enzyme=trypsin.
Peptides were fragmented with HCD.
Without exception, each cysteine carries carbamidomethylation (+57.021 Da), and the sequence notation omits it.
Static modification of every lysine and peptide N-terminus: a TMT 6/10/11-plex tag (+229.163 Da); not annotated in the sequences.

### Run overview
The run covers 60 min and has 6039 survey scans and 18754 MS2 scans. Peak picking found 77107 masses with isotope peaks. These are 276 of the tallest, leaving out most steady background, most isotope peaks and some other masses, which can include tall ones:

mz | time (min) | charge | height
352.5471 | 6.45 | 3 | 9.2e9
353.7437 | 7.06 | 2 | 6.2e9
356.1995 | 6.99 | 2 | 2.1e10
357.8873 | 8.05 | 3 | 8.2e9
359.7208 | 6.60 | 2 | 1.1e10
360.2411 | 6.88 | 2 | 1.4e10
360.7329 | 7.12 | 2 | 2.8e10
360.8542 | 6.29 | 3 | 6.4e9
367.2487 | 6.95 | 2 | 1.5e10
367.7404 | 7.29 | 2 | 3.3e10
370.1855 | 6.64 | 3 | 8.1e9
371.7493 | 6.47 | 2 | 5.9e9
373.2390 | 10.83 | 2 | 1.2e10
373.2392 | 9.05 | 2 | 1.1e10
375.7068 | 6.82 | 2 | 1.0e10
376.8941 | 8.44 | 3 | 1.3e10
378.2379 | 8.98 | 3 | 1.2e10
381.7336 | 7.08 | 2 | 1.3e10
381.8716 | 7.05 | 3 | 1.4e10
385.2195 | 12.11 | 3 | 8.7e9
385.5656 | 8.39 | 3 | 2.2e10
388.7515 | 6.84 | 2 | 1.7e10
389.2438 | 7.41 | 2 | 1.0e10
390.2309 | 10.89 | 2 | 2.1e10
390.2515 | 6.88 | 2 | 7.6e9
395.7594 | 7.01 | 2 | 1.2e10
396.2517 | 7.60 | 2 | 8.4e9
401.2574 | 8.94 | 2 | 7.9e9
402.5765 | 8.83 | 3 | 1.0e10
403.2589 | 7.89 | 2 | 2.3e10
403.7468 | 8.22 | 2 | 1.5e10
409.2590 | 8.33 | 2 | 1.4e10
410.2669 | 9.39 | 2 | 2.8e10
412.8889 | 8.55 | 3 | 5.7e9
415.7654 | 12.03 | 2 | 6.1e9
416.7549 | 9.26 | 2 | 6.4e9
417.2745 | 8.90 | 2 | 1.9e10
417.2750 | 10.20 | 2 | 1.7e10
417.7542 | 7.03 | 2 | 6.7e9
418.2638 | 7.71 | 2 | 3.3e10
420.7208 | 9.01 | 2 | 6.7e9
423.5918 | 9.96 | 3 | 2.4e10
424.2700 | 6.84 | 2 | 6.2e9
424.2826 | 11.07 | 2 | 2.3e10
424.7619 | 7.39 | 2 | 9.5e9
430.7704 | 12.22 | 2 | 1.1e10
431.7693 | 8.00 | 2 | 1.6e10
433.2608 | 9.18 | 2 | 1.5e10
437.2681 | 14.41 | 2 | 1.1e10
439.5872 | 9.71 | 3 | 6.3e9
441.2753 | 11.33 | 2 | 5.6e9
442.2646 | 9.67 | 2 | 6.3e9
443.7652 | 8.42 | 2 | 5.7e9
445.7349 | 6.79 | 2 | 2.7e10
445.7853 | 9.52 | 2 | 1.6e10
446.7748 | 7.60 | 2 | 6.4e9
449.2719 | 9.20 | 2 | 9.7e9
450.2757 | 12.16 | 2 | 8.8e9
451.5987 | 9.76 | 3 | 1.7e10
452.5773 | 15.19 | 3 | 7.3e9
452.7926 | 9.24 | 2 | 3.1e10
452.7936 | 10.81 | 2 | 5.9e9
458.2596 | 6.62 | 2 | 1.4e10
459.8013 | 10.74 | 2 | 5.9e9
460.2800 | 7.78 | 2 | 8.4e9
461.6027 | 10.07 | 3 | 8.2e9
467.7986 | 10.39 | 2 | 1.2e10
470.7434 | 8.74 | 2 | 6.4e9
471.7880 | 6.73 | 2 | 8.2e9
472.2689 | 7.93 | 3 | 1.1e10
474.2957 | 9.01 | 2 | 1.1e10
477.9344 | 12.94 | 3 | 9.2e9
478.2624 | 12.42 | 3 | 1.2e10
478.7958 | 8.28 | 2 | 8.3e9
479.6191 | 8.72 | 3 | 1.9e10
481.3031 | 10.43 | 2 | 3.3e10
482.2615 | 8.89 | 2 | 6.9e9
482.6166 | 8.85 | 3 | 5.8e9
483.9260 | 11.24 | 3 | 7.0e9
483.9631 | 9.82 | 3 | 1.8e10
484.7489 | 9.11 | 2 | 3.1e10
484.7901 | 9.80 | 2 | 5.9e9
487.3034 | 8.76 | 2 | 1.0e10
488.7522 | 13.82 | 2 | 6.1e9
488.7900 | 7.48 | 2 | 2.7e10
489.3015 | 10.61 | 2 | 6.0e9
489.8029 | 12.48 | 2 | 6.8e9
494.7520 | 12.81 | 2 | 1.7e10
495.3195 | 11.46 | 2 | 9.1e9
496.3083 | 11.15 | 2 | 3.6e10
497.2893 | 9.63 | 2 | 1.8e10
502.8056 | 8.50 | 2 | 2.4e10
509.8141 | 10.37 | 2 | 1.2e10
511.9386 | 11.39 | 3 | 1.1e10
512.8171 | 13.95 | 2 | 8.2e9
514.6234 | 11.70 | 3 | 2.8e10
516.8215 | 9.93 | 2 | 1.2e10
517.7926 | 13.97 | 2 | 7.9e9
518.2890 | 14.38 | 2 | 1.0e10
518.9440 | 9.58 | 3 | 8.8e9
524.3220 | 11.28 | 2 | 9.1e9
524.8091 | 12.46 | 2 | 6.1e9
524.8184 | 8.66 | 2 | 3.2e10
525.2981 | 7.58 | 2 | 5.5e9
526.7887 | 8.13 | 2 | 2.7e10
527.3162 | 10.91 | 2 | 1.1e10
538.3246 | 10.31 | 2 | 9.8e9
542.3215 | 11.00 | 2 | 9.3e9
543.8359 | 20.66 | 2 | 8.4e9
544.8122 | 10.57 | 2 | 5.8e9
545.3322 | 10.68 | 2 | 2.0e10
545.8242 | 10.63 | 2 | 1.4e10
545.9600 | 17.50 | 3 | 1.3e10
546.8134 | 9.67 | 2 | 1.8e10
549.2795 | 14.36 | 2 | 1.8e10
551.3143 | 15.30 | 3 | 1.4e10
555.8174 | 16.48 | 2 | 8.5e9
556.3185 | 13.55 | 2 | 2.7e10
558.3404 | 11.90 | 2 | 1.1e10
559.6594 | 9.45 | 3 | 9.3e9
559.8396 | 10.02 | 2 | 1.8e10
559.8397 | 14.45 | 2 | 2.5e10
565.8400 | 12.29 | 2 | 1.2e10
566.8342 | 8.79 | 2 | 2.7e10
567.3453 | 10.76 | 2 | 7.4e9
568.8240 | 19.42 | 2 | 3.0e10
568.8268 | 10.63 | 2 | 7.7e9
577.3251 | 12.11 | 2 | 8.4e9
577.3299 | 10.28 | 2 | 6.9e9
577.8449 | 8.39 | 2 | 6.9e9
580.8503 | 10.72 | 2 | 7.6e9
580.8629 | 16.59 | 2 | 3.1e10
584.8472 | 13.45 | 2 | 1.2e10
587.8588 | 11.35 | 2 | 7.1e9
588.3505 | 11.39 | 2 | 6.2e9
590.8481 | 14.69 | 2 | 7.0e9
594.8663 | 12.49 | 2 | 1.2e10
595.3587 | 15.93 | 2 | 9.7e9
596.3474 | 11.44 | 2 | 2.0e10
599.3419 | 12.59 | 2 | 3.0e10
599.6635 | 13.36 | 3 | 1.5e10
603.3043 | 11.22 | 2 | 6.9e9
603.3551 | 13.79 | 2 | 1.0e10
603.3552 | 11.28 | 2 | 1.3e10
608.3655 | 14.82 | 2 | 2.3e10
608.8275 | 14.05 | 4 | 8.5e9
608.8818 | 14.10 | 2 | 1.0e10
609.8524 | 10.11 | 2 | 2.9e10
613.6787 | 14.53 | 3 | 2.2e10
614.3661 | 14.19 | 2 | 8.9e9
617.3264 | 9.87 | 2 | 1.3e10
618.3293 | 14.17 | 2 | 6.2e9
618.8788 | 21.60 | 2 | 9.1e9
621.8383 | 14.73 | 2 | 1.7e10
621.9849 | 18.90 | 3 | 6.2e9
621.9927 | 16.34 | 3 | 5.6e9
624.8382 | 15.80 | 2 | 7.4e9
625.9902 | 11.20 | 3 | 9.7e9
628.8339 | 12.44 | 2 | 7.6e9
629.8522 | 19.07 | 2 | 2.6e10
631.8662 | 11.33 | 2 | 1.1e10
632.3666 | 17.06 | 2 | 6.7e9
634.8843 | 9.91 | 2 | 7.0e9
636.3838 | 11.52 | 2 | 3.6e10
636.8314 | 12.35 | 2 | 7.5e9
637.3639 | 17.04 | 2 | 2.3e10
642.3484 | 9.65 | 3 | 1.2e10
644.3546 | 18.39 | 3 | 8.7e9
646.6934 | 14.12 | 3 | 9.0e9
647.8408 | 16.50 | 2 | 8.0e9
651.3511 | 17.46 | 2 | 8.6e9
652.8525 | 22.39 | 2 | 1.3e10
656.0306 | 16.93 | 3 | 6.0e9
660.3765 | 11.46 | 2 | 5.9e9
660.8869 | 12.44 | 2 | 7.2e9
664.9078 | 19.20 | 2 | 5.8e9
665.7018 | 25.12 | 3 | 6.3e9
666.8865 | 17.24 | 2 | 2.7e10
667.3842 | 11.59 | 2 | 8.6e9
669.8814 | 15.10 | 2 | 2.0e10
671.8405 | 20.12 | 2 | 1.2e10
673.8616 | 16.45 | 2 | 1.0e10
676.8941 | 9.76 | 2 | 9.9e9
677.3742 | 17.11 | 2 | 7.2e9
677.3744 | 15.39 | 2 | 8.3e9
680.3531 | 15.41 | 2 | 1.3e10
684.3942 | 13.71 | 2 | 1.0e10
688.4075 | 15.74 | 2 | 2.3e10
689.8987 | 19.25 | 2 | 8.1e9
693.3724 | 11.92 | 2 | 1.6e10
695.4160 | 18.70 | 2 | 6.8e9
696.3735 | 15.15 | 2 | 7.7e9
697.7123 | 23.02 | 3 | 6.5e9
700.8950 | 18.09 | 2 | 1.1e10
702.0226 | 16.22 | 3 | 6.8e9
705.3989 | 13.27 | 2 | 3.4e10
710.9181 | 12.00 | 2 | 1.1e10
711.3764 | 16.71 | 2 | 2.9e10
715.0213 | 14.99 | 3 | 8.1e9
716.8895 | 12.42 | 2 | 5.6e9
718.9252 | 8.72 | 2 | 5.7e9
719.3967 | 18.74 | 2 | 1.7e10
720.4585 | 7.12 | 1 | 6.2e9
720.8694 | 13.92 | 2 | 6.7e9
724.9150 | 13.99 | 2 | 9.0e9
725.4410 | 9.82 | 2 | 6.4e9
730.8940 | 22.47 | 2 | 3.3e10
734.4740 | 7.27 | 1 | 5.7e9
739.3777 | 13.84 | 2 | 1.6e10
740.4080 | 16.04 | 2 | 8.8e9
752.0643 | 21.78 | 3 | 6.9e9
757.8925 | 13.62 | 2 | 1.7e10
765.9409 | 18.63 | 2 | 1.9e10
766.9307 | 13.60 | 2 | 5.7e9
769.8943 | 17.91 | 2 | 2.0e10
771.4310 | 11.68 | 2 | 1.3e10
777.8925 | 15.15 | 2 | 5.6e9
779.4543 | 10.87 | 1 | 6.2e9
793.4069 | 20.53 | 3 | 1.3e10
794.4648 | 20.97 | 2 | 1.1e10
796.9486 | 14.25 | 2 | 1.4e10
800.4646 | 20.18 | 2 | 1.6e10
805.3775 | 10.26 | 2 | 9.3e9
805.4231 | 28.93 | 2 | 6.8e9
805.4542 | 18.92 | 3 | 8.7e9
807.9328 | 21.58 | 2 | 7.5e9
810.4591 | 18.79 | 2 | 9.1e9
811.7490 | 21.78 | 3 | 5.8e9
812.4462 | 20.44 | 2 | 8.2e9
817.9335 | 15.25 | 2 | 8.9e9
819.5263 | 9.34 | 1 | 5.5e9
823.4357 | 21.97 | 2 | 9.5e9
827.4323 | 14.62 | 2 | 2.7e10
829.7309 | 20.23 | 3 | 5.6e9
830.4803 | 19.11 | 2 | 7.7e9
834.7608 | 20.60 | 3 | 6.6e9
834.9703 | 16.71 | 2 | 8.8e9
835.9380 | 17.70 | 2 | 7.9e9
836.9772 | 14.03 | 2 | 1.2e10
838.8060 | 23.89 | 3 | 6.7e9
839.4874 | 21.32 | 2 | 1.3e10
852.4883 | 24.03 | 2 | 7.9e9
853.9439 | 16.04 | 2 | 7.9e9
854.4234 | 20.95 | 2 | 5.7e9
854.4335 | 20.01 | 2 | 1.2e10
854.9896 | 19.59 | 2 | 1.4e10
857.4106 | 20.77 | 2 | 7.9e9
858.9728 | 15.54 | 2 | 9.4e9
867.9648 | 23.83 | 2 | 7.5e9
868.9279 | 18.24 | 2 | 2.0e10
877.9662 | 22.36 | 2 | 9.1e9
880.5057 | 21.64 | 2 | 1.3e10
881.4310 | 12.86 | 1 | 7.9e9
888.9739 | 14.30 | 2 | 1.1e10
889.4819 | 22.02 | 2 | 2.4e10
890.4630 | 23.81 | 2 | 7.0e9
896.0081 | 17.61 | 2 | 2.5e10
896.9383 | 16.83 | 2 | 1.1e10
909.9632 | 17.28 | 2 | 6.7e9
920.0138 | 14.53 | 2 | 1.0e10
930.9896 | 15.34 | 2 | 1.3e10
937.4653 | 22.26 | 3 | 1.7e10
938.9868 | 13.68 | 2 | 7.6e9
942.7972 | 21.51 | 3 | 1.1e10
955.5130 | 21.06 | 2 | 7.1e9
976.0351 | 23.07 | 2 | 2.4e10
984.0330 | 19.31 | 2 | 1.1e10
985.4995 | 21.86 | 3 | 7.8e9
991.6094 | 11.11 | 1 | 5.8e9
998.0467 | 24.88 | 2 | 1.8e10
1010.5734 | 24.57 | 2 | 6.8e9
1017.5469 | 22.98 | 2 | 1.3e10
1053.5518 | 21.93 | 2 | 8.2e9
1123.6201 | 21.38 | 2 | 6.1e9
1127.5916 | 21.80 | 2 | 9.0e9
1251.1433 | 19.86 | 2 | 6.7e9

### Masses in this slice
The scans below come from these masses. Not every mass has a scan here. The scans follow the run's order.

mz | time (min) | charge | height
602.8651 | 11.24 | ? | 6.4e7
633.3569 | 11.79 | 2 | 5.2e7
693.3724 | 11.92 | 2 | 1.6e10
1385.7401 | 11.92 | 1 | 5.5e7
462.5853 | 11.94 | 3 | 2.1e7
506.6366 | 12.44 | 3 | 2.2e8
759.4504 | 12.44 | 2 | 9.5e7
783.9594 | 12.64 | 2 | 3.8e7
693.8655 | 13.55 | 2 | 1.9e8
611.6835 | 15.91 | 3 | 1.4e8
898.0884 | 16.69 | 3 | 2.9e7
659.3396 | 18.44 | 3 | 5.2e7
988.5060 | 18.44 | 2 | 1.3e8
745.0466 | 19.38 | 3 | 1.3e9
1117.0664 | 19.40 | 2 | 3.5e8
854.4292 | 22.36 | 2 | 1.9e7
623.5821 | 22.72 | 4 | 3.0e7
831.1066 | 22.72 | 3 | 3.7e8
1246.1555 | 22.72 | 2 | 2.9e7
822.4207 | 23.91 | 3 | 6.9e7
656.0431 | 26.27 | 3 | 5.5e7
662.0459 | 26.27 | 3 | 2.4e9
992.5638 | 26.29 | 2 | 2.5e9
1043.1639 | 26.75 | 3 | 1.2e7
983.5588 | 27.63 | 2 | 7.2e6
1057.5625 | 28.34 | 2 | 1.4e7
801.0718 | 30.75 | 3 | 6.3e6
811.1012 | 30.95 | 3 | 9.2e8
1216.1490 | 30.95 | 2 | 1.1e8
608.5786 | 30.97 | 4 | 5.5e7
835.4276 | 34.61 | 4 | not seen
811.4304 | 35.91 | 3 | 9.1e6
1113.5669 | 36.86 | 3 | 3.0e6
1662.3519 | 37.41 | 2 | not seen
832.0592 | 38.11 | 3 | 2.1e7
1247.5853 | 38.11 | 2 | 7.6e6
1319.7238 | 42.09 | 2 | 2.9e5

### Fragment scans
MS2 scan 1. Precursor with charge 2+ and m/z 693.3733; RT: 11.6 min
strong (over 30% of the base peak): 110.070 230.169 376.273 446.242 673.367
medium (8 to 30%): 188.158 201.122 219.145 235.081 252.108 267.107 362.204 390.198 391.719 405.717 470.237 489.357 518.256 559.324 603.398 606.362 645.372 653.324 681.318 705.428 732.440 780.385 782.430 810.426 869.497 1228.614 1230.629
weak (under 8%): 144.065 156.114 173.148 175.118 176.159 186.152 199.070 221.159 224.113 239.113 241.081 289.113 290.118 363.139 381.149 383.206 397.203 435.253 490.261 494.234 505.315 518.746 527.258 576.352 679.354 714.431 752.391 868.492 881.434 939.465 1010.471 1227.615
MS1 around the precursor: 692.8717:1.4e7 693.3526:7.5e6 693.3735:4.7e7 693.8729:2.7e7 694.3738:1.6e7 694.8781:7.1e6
Interpretation: CQYVTEK [99%]
Peak labels:
376.273	y1
505.315	y2
606.362	y3
705.428	y4
868.492	y5
390.198	b1
518.256	b2
681.318	b3
780.385	b4
881.434	b5
1010.471	b6
362.204	a1
490.261	a2
653.324	a3
752.391	a4
230.169	intact tag

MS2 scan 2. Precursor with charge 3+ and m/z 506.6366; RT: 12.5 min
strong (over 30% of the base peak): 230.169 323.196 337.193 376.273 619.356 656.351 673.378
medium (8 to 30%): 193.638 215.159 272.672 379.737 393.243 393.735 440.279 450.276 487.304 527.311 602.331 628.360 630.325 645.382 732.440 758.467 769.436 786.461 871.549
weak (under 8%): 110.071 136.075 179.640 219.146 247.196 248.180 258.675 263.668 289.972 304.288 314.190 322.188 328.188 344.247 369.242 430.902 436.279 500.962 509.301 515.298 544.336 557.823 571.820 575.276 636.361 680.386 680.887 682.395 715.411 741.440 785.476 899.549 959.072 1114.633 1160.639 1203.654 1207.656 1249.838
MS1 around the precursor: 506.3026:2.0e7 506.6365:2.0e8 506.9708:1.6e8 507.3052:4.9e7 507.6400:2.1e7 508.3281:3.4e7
Interpretation: RASEILNEK [99%]
Peak labels:
376.273	y1
619.356	y3
732.440	y4
193.638	b1++
544.336	b3
272.672	b3++
673.378	b4
337.193	b4++
786.461	b5
393.735	b5++
899.549	b6
450.276	b6++
571.820	b8++
487.304	y2-H2O
602.331	y3-NH3
715.411	y4-NH3
440.279	b2-NH3
527.311	b3-NH3
263.668	b3-H2O++
656.351	b4-NH3
328.188	b4-H2O++
769.436	b5-NH3
645.382	a4
758.467	a5
871.549	a6
500.962	precursor-NH3+++
230.169	intact tag

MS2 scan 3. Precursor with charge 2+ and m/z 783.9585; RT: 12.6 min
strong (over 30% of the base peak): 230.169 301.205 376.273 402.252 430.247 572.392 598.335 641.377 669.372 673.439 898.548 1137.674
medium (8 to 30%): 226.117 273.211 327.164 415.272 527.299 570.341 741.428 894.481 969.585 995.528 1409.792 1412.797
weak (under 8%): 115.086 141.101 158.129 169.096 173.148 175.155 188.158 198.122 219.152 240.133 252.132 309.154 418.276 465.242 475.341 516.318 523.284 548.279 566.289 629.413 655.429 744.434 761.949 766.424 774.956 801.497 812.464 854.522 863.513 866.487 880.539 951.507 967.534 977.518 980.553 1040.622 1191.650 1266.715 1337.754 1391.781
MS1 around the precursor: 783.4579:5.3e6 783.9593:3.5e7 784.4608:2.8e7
Interpretation: AEPAAPQTPVK [99%]
Peak labels:
376.273	y1
475.341	y2
572.392	y3
673.439	y4
801.497	y5
898.548	y6
969.585	y7
1040.622	y8
1137.674	y9
1266.715	y10
301.205	b1
430.247	b2
527.299	b3
598.335	b4
669.372	b5
766.424	b6
894.481	b7
995.528	b8
1191.650	b10
655.429	y4-H2O
880.539	y6-H2O
977.518	b8-H2O
273.211	a1
402.252	a2
570.341	a4
641.377	a5
866.487	a7
967.534	a8
774.956	precursor-H2O++
141.101	internal PA-CO
169.096	internal PA
198.122	internal PQ-CO
226.117	internal PQ
240.133	internal PAA
309.154	internal PQT-H2O
327.164	internal PQT
465.242	internal PAAPQ
523.284	internal PQTPV
566.289	internal PAAPQT
230.169	intact tag

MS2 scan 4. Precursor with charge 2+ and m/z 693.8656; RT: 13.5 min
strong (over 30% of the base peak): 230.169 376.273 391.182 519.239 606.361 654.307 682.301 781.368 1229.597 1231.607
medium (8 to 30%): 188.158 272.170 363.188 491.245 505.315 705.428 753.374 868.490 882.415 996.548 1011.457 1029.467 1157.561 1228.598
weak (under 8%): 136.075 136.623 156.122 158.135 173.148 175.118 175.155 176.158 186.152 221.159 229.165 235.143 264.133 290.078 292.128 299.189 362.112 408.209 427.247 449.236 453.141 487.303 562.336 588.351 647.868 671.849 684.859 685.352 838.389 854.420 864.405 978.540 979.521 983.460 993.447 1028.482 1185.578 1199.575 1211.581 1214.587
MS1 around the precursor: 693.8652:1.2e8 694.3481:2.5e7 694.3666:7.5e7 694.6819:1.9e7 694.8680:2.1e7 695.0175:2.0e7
Compared with scan 1, this peptide measures about 0.98 Da heavier. Recurring here: that scan's y1, y2, y3, y4 and y5. Moved by the same mass: scan 1's b2 to 519.239, b3 to 682.301, b4 to 781.368, b5 to 882.415, b6 to 1011.457.
Interpretation: CQ(+0.98)YVTEK [99%]
Peak labels:
376.273	y1
505.315	y2
606.361	y3
705.428	y4
868.490	y5
519.239	b2
682.301	b3
781.368	b4
882.415	b5
1011.457	b6
487.303	y2-H2O
588.351	y3-H2O
979.521	y6-H2O
864.405	b5-H2O
993.447	b6-H2O
491.245	a2
654.307	a3
753.374	a4
854.420	a5
983.460	a6
684.859	precursor-H2O++
685.352	precursor-NH3++
136.075	immonium Y
230.169	intact tag

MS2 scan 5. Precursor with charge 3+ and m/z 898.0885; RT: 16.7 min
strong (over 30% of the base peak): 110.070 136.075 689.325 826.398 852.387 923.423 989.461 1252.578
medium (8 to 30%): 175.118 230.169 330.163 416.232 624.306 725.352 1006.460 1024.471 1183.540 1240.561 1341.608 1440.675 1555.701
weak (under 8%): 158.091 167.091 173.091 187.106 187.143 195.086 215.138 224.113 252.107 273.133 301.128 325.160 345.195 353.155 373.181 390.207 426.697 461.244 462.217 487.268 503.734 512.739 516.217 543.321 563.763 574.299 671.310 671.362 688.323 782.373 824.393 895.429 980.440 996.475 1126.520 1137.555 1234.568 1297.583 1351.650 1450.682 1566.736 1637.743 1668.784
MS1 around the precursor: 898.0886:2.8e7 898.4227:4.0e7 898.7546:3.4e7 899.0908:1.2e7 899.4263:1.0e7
Interpretation: GEASDYATLDVTGGHYTTYASQR [99%]
Peak labels:
175.118	y1
390.207	y3
461.244	y4
624.306	y5
725.352	y6
826.398	y7
989.461	y8
1126.520	y9
563.763	y9++
1183.540	y10
1240.561	y11
1341.608	y12
671.310	y12++
1440.675	y13
1555.701	y14
1668.784	y15
416.232	b2
487.268	b3
574.299	b4
689.325	b5
852.387	b6
923.423	b7
1024.471	b8
1137.555	b9
1252.578	b10
1351.650	b11
1566.736	b14
158.091	y1-NH3
373.181	y3-NH3
1006.460	b8-H2O
1234.568	b10-H2O
824.393	a6
895.429	a7
996.475	a8
167.091	internal GH-CO
173.091	internal AT
187.143	internal TL-CO
195.086	internal GH
215.138	internal TL
252.107	internal GGH
273.133	internal HY-CO
301.128	internal HY
330.163	internal TLD
353.155	internal TGGH
110.070	immonium H
136.075	immonium Y
230.169	intact tag

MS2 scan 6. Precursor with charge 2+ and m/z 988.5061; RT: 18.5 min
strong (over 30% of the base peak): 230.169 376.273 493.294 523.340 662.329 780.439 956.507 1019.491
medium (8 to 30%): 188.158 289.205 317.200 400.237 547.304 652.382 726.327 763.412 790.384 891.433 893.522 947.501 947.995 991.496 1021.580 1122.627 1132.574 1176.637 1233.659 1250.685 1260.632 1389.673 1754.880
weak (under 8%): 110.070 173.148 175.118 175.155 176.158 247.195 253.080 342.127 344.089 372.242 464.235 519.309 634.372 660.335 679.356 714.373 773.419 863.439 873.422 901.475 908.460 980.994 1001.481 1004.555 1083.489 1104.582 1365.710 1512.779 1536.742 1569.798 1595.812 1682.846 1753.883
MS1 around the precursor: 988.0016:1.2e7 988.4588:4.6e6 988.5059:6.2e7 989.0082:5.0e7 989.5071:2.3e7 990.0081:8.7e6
Interpretation: SM(+15.99)FDQTQIQEFK [99%]
Peak labels:
376.273	y1
523.340	y2
652.382	y3
780.439	y4
893.522	y5
1021.580	y6
1122.627	y7
1250.685	y8
1365.710	y9
1512.779	y10
317.200	b1
464.235	b2
726.327	b4
1083.489	b7
634.372	y3-H2O
763.412	y4-NH3
1004.555	y6-NH3
1233.659	y8-NH3
1595.812	y11-CH4SO
400.237	b2-CH4SO
547.304	b3-CH4SO
662.329	b4-CH4SO
790.384	b5-CH4SO
891.433	b6-CH4SO
1019.491	b7-CH4SO
1132.574	b8-CH4SO
1260.632	b9-CH4SO
1389.673	b10-CH4SO
1536.742	b11-CH4SO
289.205	a1
956.507	precursor-CH4SO++
230.169	intact tag

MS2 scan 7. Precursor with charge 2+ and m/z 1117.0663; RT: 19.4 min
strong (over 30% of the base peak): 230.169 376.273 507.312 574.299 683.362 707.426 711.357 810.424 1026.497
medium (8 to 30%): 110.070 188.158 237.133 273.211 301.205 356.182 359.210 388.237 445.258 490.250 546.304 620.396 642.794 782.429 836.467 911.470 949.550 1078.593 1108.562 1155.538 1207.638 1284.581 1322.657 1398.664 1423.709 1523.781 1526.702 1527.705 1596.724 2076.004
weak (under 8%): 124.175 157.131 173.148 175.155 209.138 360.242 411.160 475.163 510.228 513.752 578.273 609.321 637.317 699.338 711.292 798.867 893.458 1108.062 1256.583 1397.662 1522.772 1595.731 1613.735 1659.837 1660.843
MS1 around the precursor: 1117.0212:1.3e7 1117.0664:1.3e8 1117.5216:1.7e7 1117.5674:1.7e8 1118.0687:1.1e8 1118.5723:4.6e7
Interpretation: ASGEHVTDEEIESLMK [99%]
Peak labels:
376.273	y1
507.312	y2
620.396	y3
707.426	y4
836.467	y5
949.550	y6
1078.593	y7
1207.638	y8
1322.657	y9
1423.709	y10
1522.772	y11
1659.837	y12
301.205	b1
388.237	b2
445.258	b3
574.299	b4
711.357	b5
810.424	b6
911.470	b7
1026.497	b8
513.752	b8++
1155.538	b9
578.273	b9++
1284.581	b10
642.794	b10++
1397.662	b11
699.338	b11++
1526.702	b12
1613.735	b13
893.458	b7-H2O
1595.731	b13-H2O
273.211	a1
360.242	a2
546.304	a4
683.362	a5
782.429	a6
1256.583	a10
1108.062	precursor-H2O++
1108.562	precursor-NH3++
209.138	internal HV-CO
237.133	internal HV
411.160	internal SGEH
475.163	internal TDEE
110.070	immonium H
230.169	intact tag
1398.664	b11 13C
1523.781	y11 13C
1527.705	b12 13C
1660.843	y12 13C

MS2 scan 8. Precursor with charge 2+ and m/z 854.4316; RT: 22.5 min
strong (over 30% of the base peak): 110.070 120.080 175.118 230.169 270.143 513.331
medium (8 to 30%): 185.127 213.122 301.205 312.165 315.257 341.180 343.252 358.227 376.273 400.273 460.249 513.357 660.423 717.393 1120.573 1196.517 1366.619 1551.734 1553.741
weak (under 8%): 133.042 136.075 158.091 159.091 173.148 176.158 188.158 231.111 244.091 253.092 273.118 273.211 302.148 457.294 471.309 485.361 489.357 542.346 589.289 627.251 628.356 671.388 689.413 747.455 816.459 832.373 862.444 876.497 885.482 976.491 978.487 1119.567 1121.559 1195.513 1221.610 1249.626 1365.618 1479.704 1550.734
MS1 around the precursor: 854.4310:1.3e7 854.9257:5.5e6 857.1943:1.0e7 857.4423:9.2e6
Interpretation: IGIFSENEEVADR [99%]
Peak labels:
175.118	y1
460.249	y4
589.289	y5
832.373	y7
1195.513	y10
1365.618	y12
343.252	b1
400.273	b2
513.357	b3
660.423	b4
747.455	b5
876.497	b6
158.091	y1-NH3
273.118	y2-NH3
315.257	a1
485.361	a3
120.080	immonium F
230.169	intact tag

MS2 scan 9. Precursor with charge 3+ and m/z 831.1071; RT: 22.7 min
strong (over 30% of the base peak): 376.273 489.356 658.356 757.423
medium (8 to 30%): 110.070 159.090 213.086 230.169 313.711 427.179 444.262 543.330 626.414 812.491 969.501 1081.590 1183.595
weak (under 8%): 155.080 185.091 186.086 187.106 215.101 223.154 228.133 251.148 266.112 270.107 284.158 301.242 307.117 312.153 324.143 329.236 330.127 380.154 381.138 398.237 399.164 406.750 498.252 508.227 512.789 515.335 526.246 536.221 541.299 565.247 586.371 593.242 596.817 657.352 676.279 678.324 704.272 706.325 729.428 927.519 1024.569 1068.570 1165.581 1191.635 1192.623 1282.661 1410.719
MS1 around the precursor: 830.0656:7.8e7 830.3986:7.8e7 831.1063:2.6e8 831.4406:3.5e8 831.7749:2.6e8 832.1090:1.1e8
Interpretation: VDVDVPDVDVQGPDWHLK [99%]
Peak labels:
376.273	y1
489.356	y2
626.414	y3
313.711	y3++
812.491	y4
406.750	y4++
927.519	y5
1024.569	y6
512.789	y6++
1081.590	y7
541.299	y7++
329.236	b1
444.262	b2
543.330	b3
658.356	b4
757.423	b5
969.501	b7
1068.570	b8
1183.595	b9
1282.661	b10
1410.719	b11
398.237	y4-NH3++
1191.635	y8-H2O
1192.623	y8-NH3
596.817	y8-NH3++
1165.581	b9-H2O
301.242	a1
515.335	a3
729.428	a5
155.080	internal GP
185.091	internal PD-CO
186.086	internal QG
187.106	internal DV-CO
213.086	internal PD
215.101	internal DV
223.154	internal HL-CO
228.133	internal VQ
251.148	internal HL
270.107	internal GPD
312.153	internal DVP
324.143	internal WH
330.127	internal DVD
399.164	internal PDW
427.179	internal DVPD
526.246	internal PDVDV
536.221	internal PDWH
110.070	immonium H
159.090	immonium W
230.169	intact tag

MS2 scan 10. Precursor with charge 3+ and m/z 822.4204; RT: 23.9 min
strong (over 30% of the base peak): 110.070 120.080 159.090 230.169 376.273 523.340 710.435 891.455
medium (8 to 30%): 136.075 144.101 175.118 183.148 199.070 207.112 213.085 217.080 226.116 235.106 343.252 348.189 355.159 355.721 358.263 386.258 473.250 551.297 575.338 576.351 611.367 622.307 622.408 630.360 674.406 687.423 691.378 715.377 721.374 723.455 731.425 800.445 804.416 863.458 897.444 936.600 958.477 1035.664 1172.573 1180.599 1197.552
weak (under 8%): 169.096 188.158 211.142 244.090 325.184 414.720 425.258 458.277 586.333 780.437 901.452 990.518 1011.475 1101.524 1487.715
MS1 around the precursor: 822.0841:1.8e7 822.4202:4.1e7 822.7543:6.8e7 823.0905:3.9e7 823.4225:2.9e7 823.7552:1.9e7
Interpretation: IDGAEWGVDLPSVEAQLGSHR [99%]
Peak labels:
175.118	y1
897.444	y8
1180.599	y11
343.252	b1
458.277	b2
586.333	b4
715.377	b5
901.452	b6
958.477	b7
1172.573	b9
551.297	y5-H2O
244.090	internal DGA
110.070	immonium H
159.090	immonium W
230.169	intact tag

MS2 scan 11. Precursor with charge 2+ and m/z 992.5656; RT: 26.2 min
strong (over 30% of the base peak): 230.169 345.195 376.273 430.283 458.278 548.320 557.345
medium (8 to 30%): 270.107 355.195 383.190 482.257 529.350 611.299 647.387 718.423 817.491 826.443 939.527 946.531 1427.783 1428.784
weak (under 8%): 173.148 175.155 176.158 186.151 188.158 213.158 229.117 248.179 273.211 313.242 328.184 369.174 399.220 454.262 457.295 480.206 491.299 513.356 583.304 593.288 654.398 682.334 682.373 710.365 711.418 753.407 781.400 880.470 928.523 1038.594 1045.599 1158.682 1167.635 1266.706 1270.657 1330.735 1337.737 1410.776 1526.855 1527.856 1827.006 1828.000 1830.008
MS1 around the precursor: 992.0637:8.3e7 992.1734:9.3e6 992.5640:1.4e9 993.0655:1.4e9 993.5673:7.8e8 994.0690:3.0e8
Interpretation: DIVPGDIVEVAVGDK [99%]
Peak labels:
376.273	y1
491.299	y2
548.320	y3
647.387	y4
718.423	y5
817.491	y6
946.531	y7
1045.599	y8
1158.682	y9
1330.735	y11
1427.783	y12
1526.855	y13
345.195	b1
458.278	b2
557.345	b3
654.398	b4
711.418	b5
826.443	b6
939.527	b7
1038.594	b8
1167.635	b9
1266.706	b10
1337.737	b11
928.523	y7-H2O
430.283	a2
529.350	a3
213.158	internal IV
229.117	internal DI
270.107	internal PGD
328.184	internal DIV
369.174	internal VPGD
383.190	internal PGDI
399.220	internal VEVA
482.257	internal PGDIV
611.299	internal PGDIVE
230.169	intact tag
1428.784	y12 13C
1527.856	y13 13C

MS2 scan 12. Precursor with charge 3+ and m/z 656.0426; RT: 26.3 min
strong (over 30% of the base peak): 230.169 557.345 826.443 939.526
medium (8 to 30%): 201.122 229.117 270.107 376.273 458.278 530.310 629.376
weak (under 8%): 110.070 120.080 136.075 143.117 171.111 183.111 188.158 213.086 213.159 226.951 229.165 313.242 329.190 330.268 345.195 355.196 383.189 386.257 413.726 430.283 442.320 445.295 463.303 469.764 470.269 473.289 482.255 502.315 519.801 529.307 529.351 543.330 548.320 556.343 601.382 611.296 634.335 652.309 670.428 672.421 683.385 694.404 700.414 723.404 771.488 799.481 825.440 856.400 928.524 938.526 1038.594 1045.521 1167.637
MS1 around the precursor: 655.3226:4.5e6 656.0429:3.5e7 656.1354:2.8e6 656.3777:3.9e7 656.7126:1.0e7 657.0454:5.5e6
Relative to scan 11, the neutral mass is about 18.01 Da lighter. Shared peaks include that scan's b1, b2, b3, b6, b7, b8, b9 and y1. Shifted by that mass: that scan's y2 to 473.289, y3 to 530.310, y4 to 629.376, y5 to 700.414, y6 to 799.481.
Interpretation: DIVPGDIVEVAVGD(-18.01)K [90%]
Peak labels:
376.273	y1
473.289	y2
530.310	y3
629.376	y4
700.414	y5
799.481	y6
928.524	y7
345.195	b1
458.278	b2
557.345	b3
826.443	b6
939.526	b7
1038.594	b8
1167.637	b9
683.385	y5-NH3
430.283	a2
529.351	a3
143.117	internal VA-CO
171.111	internal VA
201.122	internal DI-CO
213.159	internal IV
229.117	internal DI
270.107	internal PGD
383.189	internal PGDI
482.255	internal PGDIV
611.296	internal PGDIVE
230.169	intact tag

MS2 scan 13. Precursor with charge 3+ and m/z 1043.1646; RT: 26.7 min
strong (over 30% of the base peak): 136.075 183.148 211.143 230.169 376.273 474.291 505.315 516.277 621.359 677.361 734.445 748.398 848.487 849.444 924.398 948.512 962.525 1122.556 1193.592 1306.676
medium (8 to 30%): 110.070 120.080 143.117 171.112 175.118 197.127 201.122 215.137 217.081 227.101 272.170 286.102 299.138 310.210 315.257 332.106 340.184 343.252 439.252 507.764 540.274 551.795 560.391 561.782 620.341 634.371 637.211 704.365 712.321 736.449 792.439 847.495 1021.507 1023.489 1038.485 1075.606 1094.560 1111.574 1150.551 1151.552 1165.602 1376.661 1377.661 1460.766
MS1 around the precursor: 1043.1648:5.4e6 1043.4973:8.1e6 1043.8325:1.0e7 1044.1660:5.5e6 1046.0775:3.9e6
Interpretation: IMFINNCALTDDSEYYVTAGDEK [99%]
Peak labels:
376.273	y1
505.315	y2
620.341	y3
677.361	y4
748.398	y5
849.444	y6
948.512	y7
1111.574	y8
343.252	b1
474.291	b2
621.359	b3
734.445	b4
848.487	b5
962.525	b6
1122.556	b7
1193.592	b8
1306.676	b9
315.257	a1
1094.560	a7
1165.602	a8
197.127	internal LT-H2O
201.122	internal VT
215.137	internal LT
217.081	internal TD
332.106	internal TDD
120.080	immonium F
136.075	immonium Y
230.169	intact tag

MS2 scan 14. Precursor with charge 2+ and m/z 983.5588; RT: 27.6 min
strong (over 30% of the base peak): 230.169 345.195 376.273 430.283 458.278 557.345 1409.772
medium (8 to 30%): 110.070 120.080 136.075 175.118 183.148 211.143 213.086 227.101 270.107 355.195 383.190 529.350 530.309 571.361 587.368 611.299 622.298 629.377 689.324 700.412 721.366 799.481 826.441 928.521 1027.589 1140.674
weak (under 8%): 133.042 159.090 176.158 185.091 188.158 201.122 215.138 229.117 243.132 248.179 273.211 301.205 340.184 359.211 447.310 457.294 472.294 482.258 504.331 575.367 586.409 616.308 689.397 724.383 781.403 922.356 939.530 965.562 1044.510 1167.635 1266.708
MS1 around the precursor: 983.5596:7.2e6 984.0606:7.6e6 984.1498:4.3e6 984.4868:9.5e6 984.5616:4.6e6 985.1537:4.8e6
Same neutral mass as scan 12, at another charge. Recurring here: that scan's b7, b9, y1, y3, y4, y5, y6 and y7.
Interpretation: DIVPGDIVEVAVGD(-18.01)K [90%]
Peak labels:
376.273	y1
530.309	y3
629.377	y4
700.412	y5
799.481	y6
928.521	y7
1027.589	y8
1140.674	y9
1409.772	y12
345.195	b1
458.278	b2
557.345	b3
826.441	b6
939.530	b7
1167.635	b9
1266.708	b10
430.283	a2
529.350	a3
201.122	internal DI-CO
229.117	internal DI
270.107	internal PGD
383.190	internal PGDI
482.258	internal PGDIV
611.299	internal PGDIVE
230.169	intact tag

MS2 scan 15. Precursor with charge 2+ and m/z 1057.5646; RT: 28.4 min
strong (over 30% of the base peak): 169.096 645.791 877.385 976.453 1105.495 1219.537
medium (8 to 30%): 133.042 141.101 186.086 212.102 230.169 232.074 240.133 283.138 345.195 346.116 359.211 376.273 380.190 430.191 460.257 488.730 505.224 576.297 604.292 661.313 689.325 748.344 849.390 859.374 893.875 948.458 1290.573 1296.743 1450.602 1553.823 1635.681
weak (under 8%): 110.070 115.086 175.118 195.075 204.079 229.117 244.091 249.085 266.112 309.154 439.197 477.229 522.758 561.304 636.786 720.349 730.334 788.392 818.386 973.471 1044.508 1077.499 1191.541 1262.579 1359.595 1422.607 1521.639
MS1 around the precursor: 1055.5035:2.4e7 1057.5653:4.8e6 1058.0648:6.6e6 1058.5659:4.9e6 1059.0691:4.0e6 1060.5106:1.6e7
Interpretation: ETTPCPSVLQLEELLR [90%]
Peak labels:
175.118	y1
1296.743	y11
1553.823	y13
359.211	b1
460.257	b2
561.304	b3
818.386	b5
133.042	immonium C(cam)
230.169	intact tag

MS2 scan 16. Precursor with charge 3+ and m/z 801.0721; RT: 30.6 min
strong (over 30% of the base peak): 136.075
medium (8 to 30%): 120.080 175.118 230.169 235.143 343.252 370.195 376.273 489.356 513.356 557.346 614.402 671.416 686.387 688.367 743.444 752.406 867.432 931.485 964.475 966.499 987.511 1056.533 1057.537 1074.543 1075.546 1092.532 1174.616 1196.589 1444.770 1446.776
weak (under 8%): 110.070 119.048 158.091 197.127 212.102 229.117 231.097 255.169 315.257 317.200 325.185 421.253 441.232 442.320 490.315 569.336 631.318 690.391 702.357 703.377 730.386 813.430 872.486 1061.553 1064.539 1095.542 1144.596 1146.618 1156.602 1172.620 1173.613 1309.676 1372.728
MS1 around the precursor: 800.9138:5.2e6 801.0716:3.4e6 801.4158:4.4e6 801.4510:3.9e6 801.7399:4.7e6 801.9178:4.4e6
Interpretation: IVDEDYQLTEVDTMVFVR [99%]
Peak labels:
175.118	y1
421.253	y3
752.406	y6
867.432	y7
966.499	y8
1095.542	y9
1196.589	y10
1309.676	y11
343.252	b1
442.320	b2
557.346	b3
686.387	b4
964.475	b6
1092.532	b7
158.091	y1-NH3
315.257	a1
1064.539	a7
229.117	internal EV
231.097	internal TE
120.080	immonium F
136.075	immonium Y
230.169	intact tag

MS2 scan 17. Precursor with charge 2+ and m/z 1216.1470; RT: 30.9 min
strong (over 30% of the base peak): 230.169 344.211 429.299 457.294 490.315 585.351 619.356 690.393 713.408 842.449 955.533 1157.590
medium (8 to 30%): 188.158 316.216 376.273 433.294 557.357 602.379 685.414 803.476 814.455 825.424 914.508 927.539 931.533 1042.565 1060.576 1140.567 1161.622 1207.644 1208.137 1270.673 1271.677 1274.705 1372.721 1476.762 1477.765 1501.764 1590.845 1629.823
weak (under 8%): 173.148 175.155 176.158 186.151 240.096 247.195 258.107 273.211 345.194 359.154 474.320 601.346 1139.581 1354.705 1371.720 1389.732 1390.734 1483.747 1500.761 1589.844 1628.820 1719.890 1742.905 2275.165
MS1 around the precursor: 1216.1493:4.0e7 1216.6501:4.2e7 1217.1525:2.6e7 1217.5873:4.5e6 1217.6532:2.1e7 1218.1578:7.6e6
Interpretation: NLQQEISDLTEQIAEGGK [99%]
Peak labels:
376.273	y1
433.294	y2
490.315	y3
619.356	y4
690.393	y5
803.476	y6
931.533	y7
1060.576	y8
1161.622	y9
1274.705	y10
1389.732	y11
1476.762	y12
1589.844	y13
344.211	b1
457.294	b2
585.351	b3
713.408	b4
842.449	b5
955.533	b6
1042.565	b7
1157.590	b8
1270.673	b9
1371.720	b10
1500.761	b11
1628.820	b12
601.346	y4-H2O
914.508	y7-NH3
825.424	b5-NH3
1139.581	b8-H2O
1140.567	b8-NH3
1354.705	b10-NH3
1483.747	b11-NH3
316.216	a1
429.299	a2
557.357	a3
685.414	a4
814.455	a5
927.539	a6
1207.644	precursor-NH3++
240.096	internal QE-H2O
258.107	internal QE
359.154	internal TEQ
230.169	intact tag
1208.137	precursor-NH3++ 13C
1271.677	b9 13C
1372.721	b10 13C
1390.734	y11 13C
1477.765	y12 13C
1501.764	b11 13C
1590.845	y13 13C
1629.823	b12 13C

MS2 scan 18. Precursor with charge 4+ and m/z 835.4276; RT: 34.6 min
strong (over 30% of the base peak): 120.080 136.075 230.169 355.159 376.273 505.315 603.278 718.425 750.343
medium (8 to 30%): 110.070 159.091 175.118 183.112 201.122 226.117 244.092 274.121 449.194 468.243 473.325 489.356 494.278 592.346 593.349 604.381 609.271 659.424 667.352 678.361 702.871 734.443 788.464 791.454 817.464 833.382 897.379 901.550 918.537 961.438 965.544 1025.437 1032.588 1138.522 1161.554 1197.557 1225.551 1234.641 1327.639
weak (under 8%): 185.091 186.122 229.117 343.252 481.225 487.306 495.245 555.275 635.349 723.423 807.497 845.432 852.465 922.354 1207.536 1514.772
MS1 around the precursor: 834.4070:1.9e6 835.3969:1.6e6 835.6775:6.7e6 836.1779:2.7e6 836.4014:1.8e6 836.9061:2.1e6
Interpretation: EEDFM(+15.99)QLSPQELISVISNDSLNVEK [99%]
Peak labels:
376.273	y1
505.315	y2
604.381	y3
718.425	y4
918.537	y6
1234.641	y9
603.278	b3
750.343	b4
897.379	b5
1025.437	b6
1138.522	b7
1225.551	b8
487.306	y2-H2O
833.382	b5-CH4SO
961.438	b6-CH4SO
1161.554	b8-CH4SO
1207.536	b8-H2O
1197.557	a8
183.112	internal LS-H2O
185.091	internal SP
201.122	internal LS
226.117	internal PQ
229.117	internal VE
355.159	internal PQE
468.243	internal PQEL
120.080	immonium F
230.169	intact tag

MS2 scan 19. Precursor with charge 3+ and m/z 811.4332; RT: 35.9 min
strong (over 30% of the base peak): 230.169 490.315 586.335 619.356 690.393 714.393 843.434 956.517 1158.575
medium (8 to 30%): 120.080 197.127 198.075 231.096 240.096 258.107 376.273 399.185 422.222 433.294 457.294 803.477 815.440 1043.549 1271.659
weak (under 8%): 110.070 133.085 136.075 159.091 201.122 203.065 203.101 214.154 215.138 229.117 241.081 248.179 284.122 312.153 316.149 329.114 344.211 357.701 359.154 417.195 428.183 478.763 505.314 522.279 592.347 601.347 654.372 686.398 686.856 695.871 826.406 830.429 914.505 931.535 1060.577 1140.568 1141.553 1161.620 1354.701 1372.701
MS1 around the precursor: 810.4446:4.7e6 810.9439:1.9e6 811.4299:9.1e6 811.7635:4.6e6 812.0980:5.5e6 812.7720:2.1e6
Compared with scan 17, the neutral mass is about 1.00 Da heavier. Recurring here: that scan's y2, y3, y4, y5, y6, y7, y8 and y9. Moved by the same mass: that scan's b3 to 586.335, b4 to 714.393, b5 to 843.434, b6 to 956.517, b7 to 1043.549.
Interpretation: NLQ(+0.98)QEISDLTEQIAEGGK [98%]
Peak labels:
376.273	y1
433.294	y2
490.315	y3
619.356	y4
690.393	y5
803.477	y6
931.535	y7
1060.577	y8
1161.620	y9
344.211	b1
457.294	b2
586.335	b3
714.393	b4
843.434	b5
956.517	b6
1043.549	b7
1158.575	b8
1271.659	b9
1372.701	b10
601.347	y4-H2O
914.505	y7-NH3
522.279	y8-NH3++
686.856	y11-NH3++
826.406	b5-NH3
1140.568	b8-H2O
1141.553	b8-NH3
1354.701	b10-H2O
686.398	a4
815.440	a5
197.127	internal LT-H2O
201.122	internal IS
203.065	internal SD
203.101	internal TE-CO
215.138	internal LT
229.117	internal DL
231.096	internal TE
258.107	internal Q(+0.98)Q
316.149	internal ISD
359.154	internal TEQ
417.195	internal SDLT
230.169	intact tag

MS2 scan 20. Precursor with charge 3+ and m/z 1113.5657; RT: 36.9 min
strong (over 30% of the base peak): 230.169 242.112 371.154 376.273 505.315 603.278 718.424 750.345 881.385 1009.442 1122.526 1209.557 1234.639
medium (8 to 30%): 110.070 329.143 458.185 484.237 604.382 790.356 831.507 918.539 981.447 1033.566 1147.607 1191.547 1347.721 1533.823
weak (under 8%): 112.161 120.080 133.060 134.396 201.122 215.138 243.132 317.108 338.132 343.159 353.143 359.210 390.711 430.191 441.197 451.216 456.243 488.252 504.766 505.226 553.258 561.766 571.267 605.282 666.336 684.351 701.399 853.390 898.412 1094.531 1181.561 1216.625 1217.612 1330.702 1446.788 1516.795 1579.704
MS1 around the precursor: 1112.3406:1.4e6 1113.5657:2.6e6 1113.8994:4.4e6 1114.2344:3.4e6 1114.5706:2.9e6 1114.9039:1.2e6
The same neutral mass as scan 18, at another charge, but 2 min later. A modification may sit on another residue here, which would move the fragments between the two sites. The peaks in common include that scan's b3, b4, y1, y2, y3, y4, y6 and y9.
Interpretation: EEDFMQLSP(+15.99)QELISVISNDSLNVEK [99%]
Peak labels:
376.273	y1
505.315	y2
604.382	y3
718.424	y4
831.507	y5
918.539	y6
1033.566	y7
1147.607	y8
1234.639	y9
1347.721	y10
1446.788	y11
1533.823	y12
359.210	b1
488.252	b2
603.278	b3
750.345	b4
881.385	b5
1009.442	b6
1122.526	b7
1209.557	b8
1579.704	b11
701.399	y4-NH3
1216.625	y9-H2O
1217.612	y9-NH3
1330.702	y10-NH3
1516.795	y12-NH3
1191.547	b8-H2O
853.390	a5
981.447	a6
1094.531	a7
1181.561	a8
201.122	internal LS
215.138	internal EL-CO
242.112	internal P(+15.99)Q
243.132	internal EL
317.108	internal SND
329.143	internal SP(+15.99)Q
343.159	internal NVE
353.143	internal P(+15.99)QE-H2O
371.154	internal P(+15.99)QE
430.191	internal ISND
456.243	internal LNVE
458.185	internal SP(+15.99)QE
484.237	internal P(+15.99)QEL
684.351	internal P(+15.99)QELIS
120.080	immonium F
230.169	intact tag

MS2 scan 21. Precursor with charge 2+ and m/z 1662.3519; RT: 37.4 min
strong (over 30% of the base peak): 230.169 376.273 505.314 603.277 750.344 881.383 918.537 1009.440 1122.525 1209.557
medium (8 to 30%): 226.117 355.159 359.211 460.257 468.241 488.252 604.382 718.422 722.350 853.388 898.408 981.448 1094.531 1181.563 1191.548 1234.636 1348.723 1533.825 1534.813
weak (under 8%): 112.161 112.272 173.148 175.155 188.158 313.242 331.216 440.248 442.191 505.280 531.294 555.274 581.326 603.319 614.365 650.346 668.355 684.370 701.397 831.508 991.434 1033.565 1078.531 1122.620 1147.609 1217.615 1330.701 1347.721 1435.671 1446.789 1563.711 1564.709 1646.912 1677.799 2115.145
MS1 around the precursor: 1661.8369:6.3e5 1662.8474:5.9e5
Interpretation: EEDFMQLSPQELISVISNDSLNVEK with an M+1 precursor [90%] or EEDFMQLSPQ(+0.98)ELISVISNDSLNVEK [10%]
The 1 Da shift has two readings: isotope or deamidation.
Peak labels (first sequence):
376.273	y1
505.314	y2
604.382	y3
718.422	y4
831.508	y5
918.537	y6
1033.565	y7
1147.609	y8
1234.636	y9
1347.721	y10
1446.789	y11
1533.825	y12
1646.912	y13
359.211	b1
488.252	b2
603.277	b3
750.344	b4
881.383	b5
1009.440	b6
1122.525	b7
1209.557	b8
1563.711	b11
701.397	y4-NH3
1217.615	y9-NH3
1330.701	y10-NH3
991.434	b6-H2O
1191.548	b8-H2O
331.216	a1
460.257	a2
722.350	a4
853.388	a5
981.448	a6
1094.531	a7
1181.563	a8
226.117	internal PQ
355.159	internal PQE
442.191	internal SPQE
468.241	internal PQEL
581.326	internal PQELI
668.355	internal PQELIS
230.169	intact tag
1348.723	y10 13C
1564.709	b11 13C

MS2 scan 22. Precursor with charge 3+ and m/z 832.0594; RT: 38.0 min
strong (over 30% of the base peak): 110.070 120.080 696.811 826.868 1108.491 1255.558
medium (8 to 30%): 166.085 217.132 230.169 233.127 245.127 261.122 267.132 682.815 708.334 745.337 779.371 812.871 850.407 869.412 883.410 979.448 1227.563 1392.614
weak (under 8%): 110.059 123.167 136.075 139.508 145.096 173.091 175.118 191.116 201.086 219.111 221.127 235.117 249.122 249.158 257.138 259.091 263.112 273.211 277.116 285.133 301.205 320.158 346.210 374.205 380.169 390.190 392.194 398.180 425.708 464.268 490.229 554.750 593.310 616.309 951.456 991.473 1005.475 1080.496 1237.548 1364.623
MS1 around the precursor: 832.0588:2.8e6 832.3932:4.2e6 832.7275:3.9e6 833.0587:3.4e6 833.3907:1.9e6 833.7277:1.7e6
Interpretation: AYEDAAEEFHPYIPFFATF [99%]
Peak labels:
166.085	y1
267.132	y2
301.205	b1
464.268	b2
593.310	b3
708.334	b4
779.371	b5
850.407	b6
979.448	b7
1108.491	b8
1255.558	b9
1392.614	b10
696.811	b10++
745.337	b11++
826.868	b12++
883.410	b13++
1005.475	b15++
249.122	y2-H2O
320.158	y3-H2O
1237.548	b9-H2O
273.211	a1
951.456	a7
1080.496	a8
1227.563	a9
1364.623	a10
145.096	internal AT-CO
173.091	internal AT
191.116	internal FA-CO
201.086	internal AE
217.132	internal PF-CO
219.111	internal FA
233.127	internal PY-CO
235.117	internal HP
245.127	internal PF
257.138	internal FH-CO
259.091	internal EE
261.122	internal PY
277.116	internal EF
285.133	internal FH
374.205	internal PYI
392.194	internal PFF
398.180	internal HPY
110.070	immonium H
120.080	immonium F
136.075	immonium Y
230.169	intact tag

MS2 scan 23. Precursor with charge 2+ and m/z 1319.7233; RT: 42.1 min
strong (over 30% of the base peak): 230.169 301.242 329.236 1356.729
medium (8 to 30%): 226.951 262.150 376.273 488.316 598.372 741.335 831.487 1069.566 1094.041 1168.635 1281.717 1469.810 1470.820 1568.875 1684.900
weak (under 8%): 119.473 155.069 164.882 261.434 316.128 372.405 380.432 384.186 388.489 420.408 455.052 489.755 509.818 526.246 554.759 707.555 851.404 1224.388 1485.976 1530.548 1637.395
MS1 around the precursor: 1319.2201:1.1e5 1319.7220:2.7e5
Interpretation: VPTANLEDVLPLAEDLTEILSR with an M+1 precursor [90%]
Peak labels:
262.150	y2
488.316	y4
831.487	y7
1356.729	y12
1469.810	y13
1568.875	y14
329.236	b1
598.372	b4
1069.566	b8
1168.635	b9
1281.717	b10
301.242	a1
384.186	internal PTAN
526.246	internal PLAED
230.169	intact tag
1470.820	y13 13C

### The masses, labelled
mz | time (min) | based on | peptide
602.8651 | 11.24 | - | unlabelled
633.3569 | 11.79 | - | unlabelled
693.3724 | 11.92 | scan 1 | CQYVTEK
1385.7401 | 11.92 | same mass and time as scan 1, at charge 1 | CQYVTEK
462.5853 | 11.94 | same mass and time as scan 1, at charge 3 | CQYVTEK
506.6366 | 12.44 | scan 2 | RASEILNEK
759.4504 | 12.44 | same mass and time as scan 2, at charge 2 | RASEILNEK
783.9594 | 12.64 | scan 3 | AEPAAPQTPVK
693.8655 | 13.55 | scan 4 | CQ(+0.98)YVTEK
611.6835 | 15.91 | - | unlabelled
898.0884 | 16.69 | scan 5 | GEASDYATLDVTGGHYTTYASQR
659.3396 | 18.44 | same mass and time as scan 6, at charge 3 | SM(+15.99)FDQTQIQEFK
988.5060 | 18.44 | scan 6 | SM(+15.99)FDQTQIQEFK
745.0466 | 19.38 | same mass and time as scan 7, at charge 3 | ASGEHVTDEEIESLMK
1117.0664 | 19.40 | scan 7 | ASGEHVTDEEIESLMK
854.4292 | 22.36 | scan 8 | IGIFSENEEVADR
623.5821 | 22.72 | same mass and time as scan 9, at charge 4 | VDVDVPDVDVQGPDWHLK
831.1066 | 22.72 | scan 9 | VDVDVPDVDVQGPDWHLK
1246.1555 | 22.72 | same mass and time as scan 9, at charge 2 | VDVDVPDVDVQGPDWHLK
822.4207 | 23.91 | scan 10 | IDGAEWGVDLPSVEAQLGSHR
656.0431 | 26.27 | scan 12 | DIVPGDIVEVAVGD(-18.01)K
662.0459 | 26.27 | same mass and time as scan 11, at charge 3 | DIVPGDIVEVAVGDK
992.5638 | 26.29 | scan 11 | DIVPGDIVEVAVGDK
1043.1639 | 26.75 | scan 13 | IMFINNCALTDDSEYYVTAGDEK
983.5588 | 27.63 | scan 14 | DIVPGDIVEVAVGD(-18.01)K
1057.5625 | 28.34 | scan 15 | ETTPCPSVLQLEELLR
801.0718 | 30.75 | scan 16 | IVDEDYQLTEVDTMVFVR
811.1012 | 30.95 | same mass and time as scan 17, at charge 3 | NLQQEISDLTEQIAEGGK
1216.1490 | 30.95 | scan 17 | NLQQEISDLTEQIAEGGK
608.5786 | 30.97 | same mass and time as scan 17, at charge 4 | NLQQEISDLTEQIAEGGK
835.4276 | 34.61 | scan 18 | EEDFM(+15.99)QLSPQELISVISNDSLNVEK
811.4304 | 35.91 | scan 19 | NLQ(+0.98)QEISDLTEQIAEGGK
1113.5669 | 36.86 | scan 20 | EEDFMQLSP(+15.99)QELISVISNDSLNVEK
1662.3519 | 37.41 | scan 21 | EEDFMQLSPQELISVISNDSLNVEK with an M+1 precursor
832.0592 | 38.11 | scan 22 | AYEDAAEEFHPYIPFFATF
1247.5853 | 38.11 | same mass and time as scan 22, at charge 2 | AYEDAAEEFHPYIPFFATF
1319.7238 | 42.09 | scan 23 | VPTANLEDVLPLAEDLTEILSR with an M+1 precursor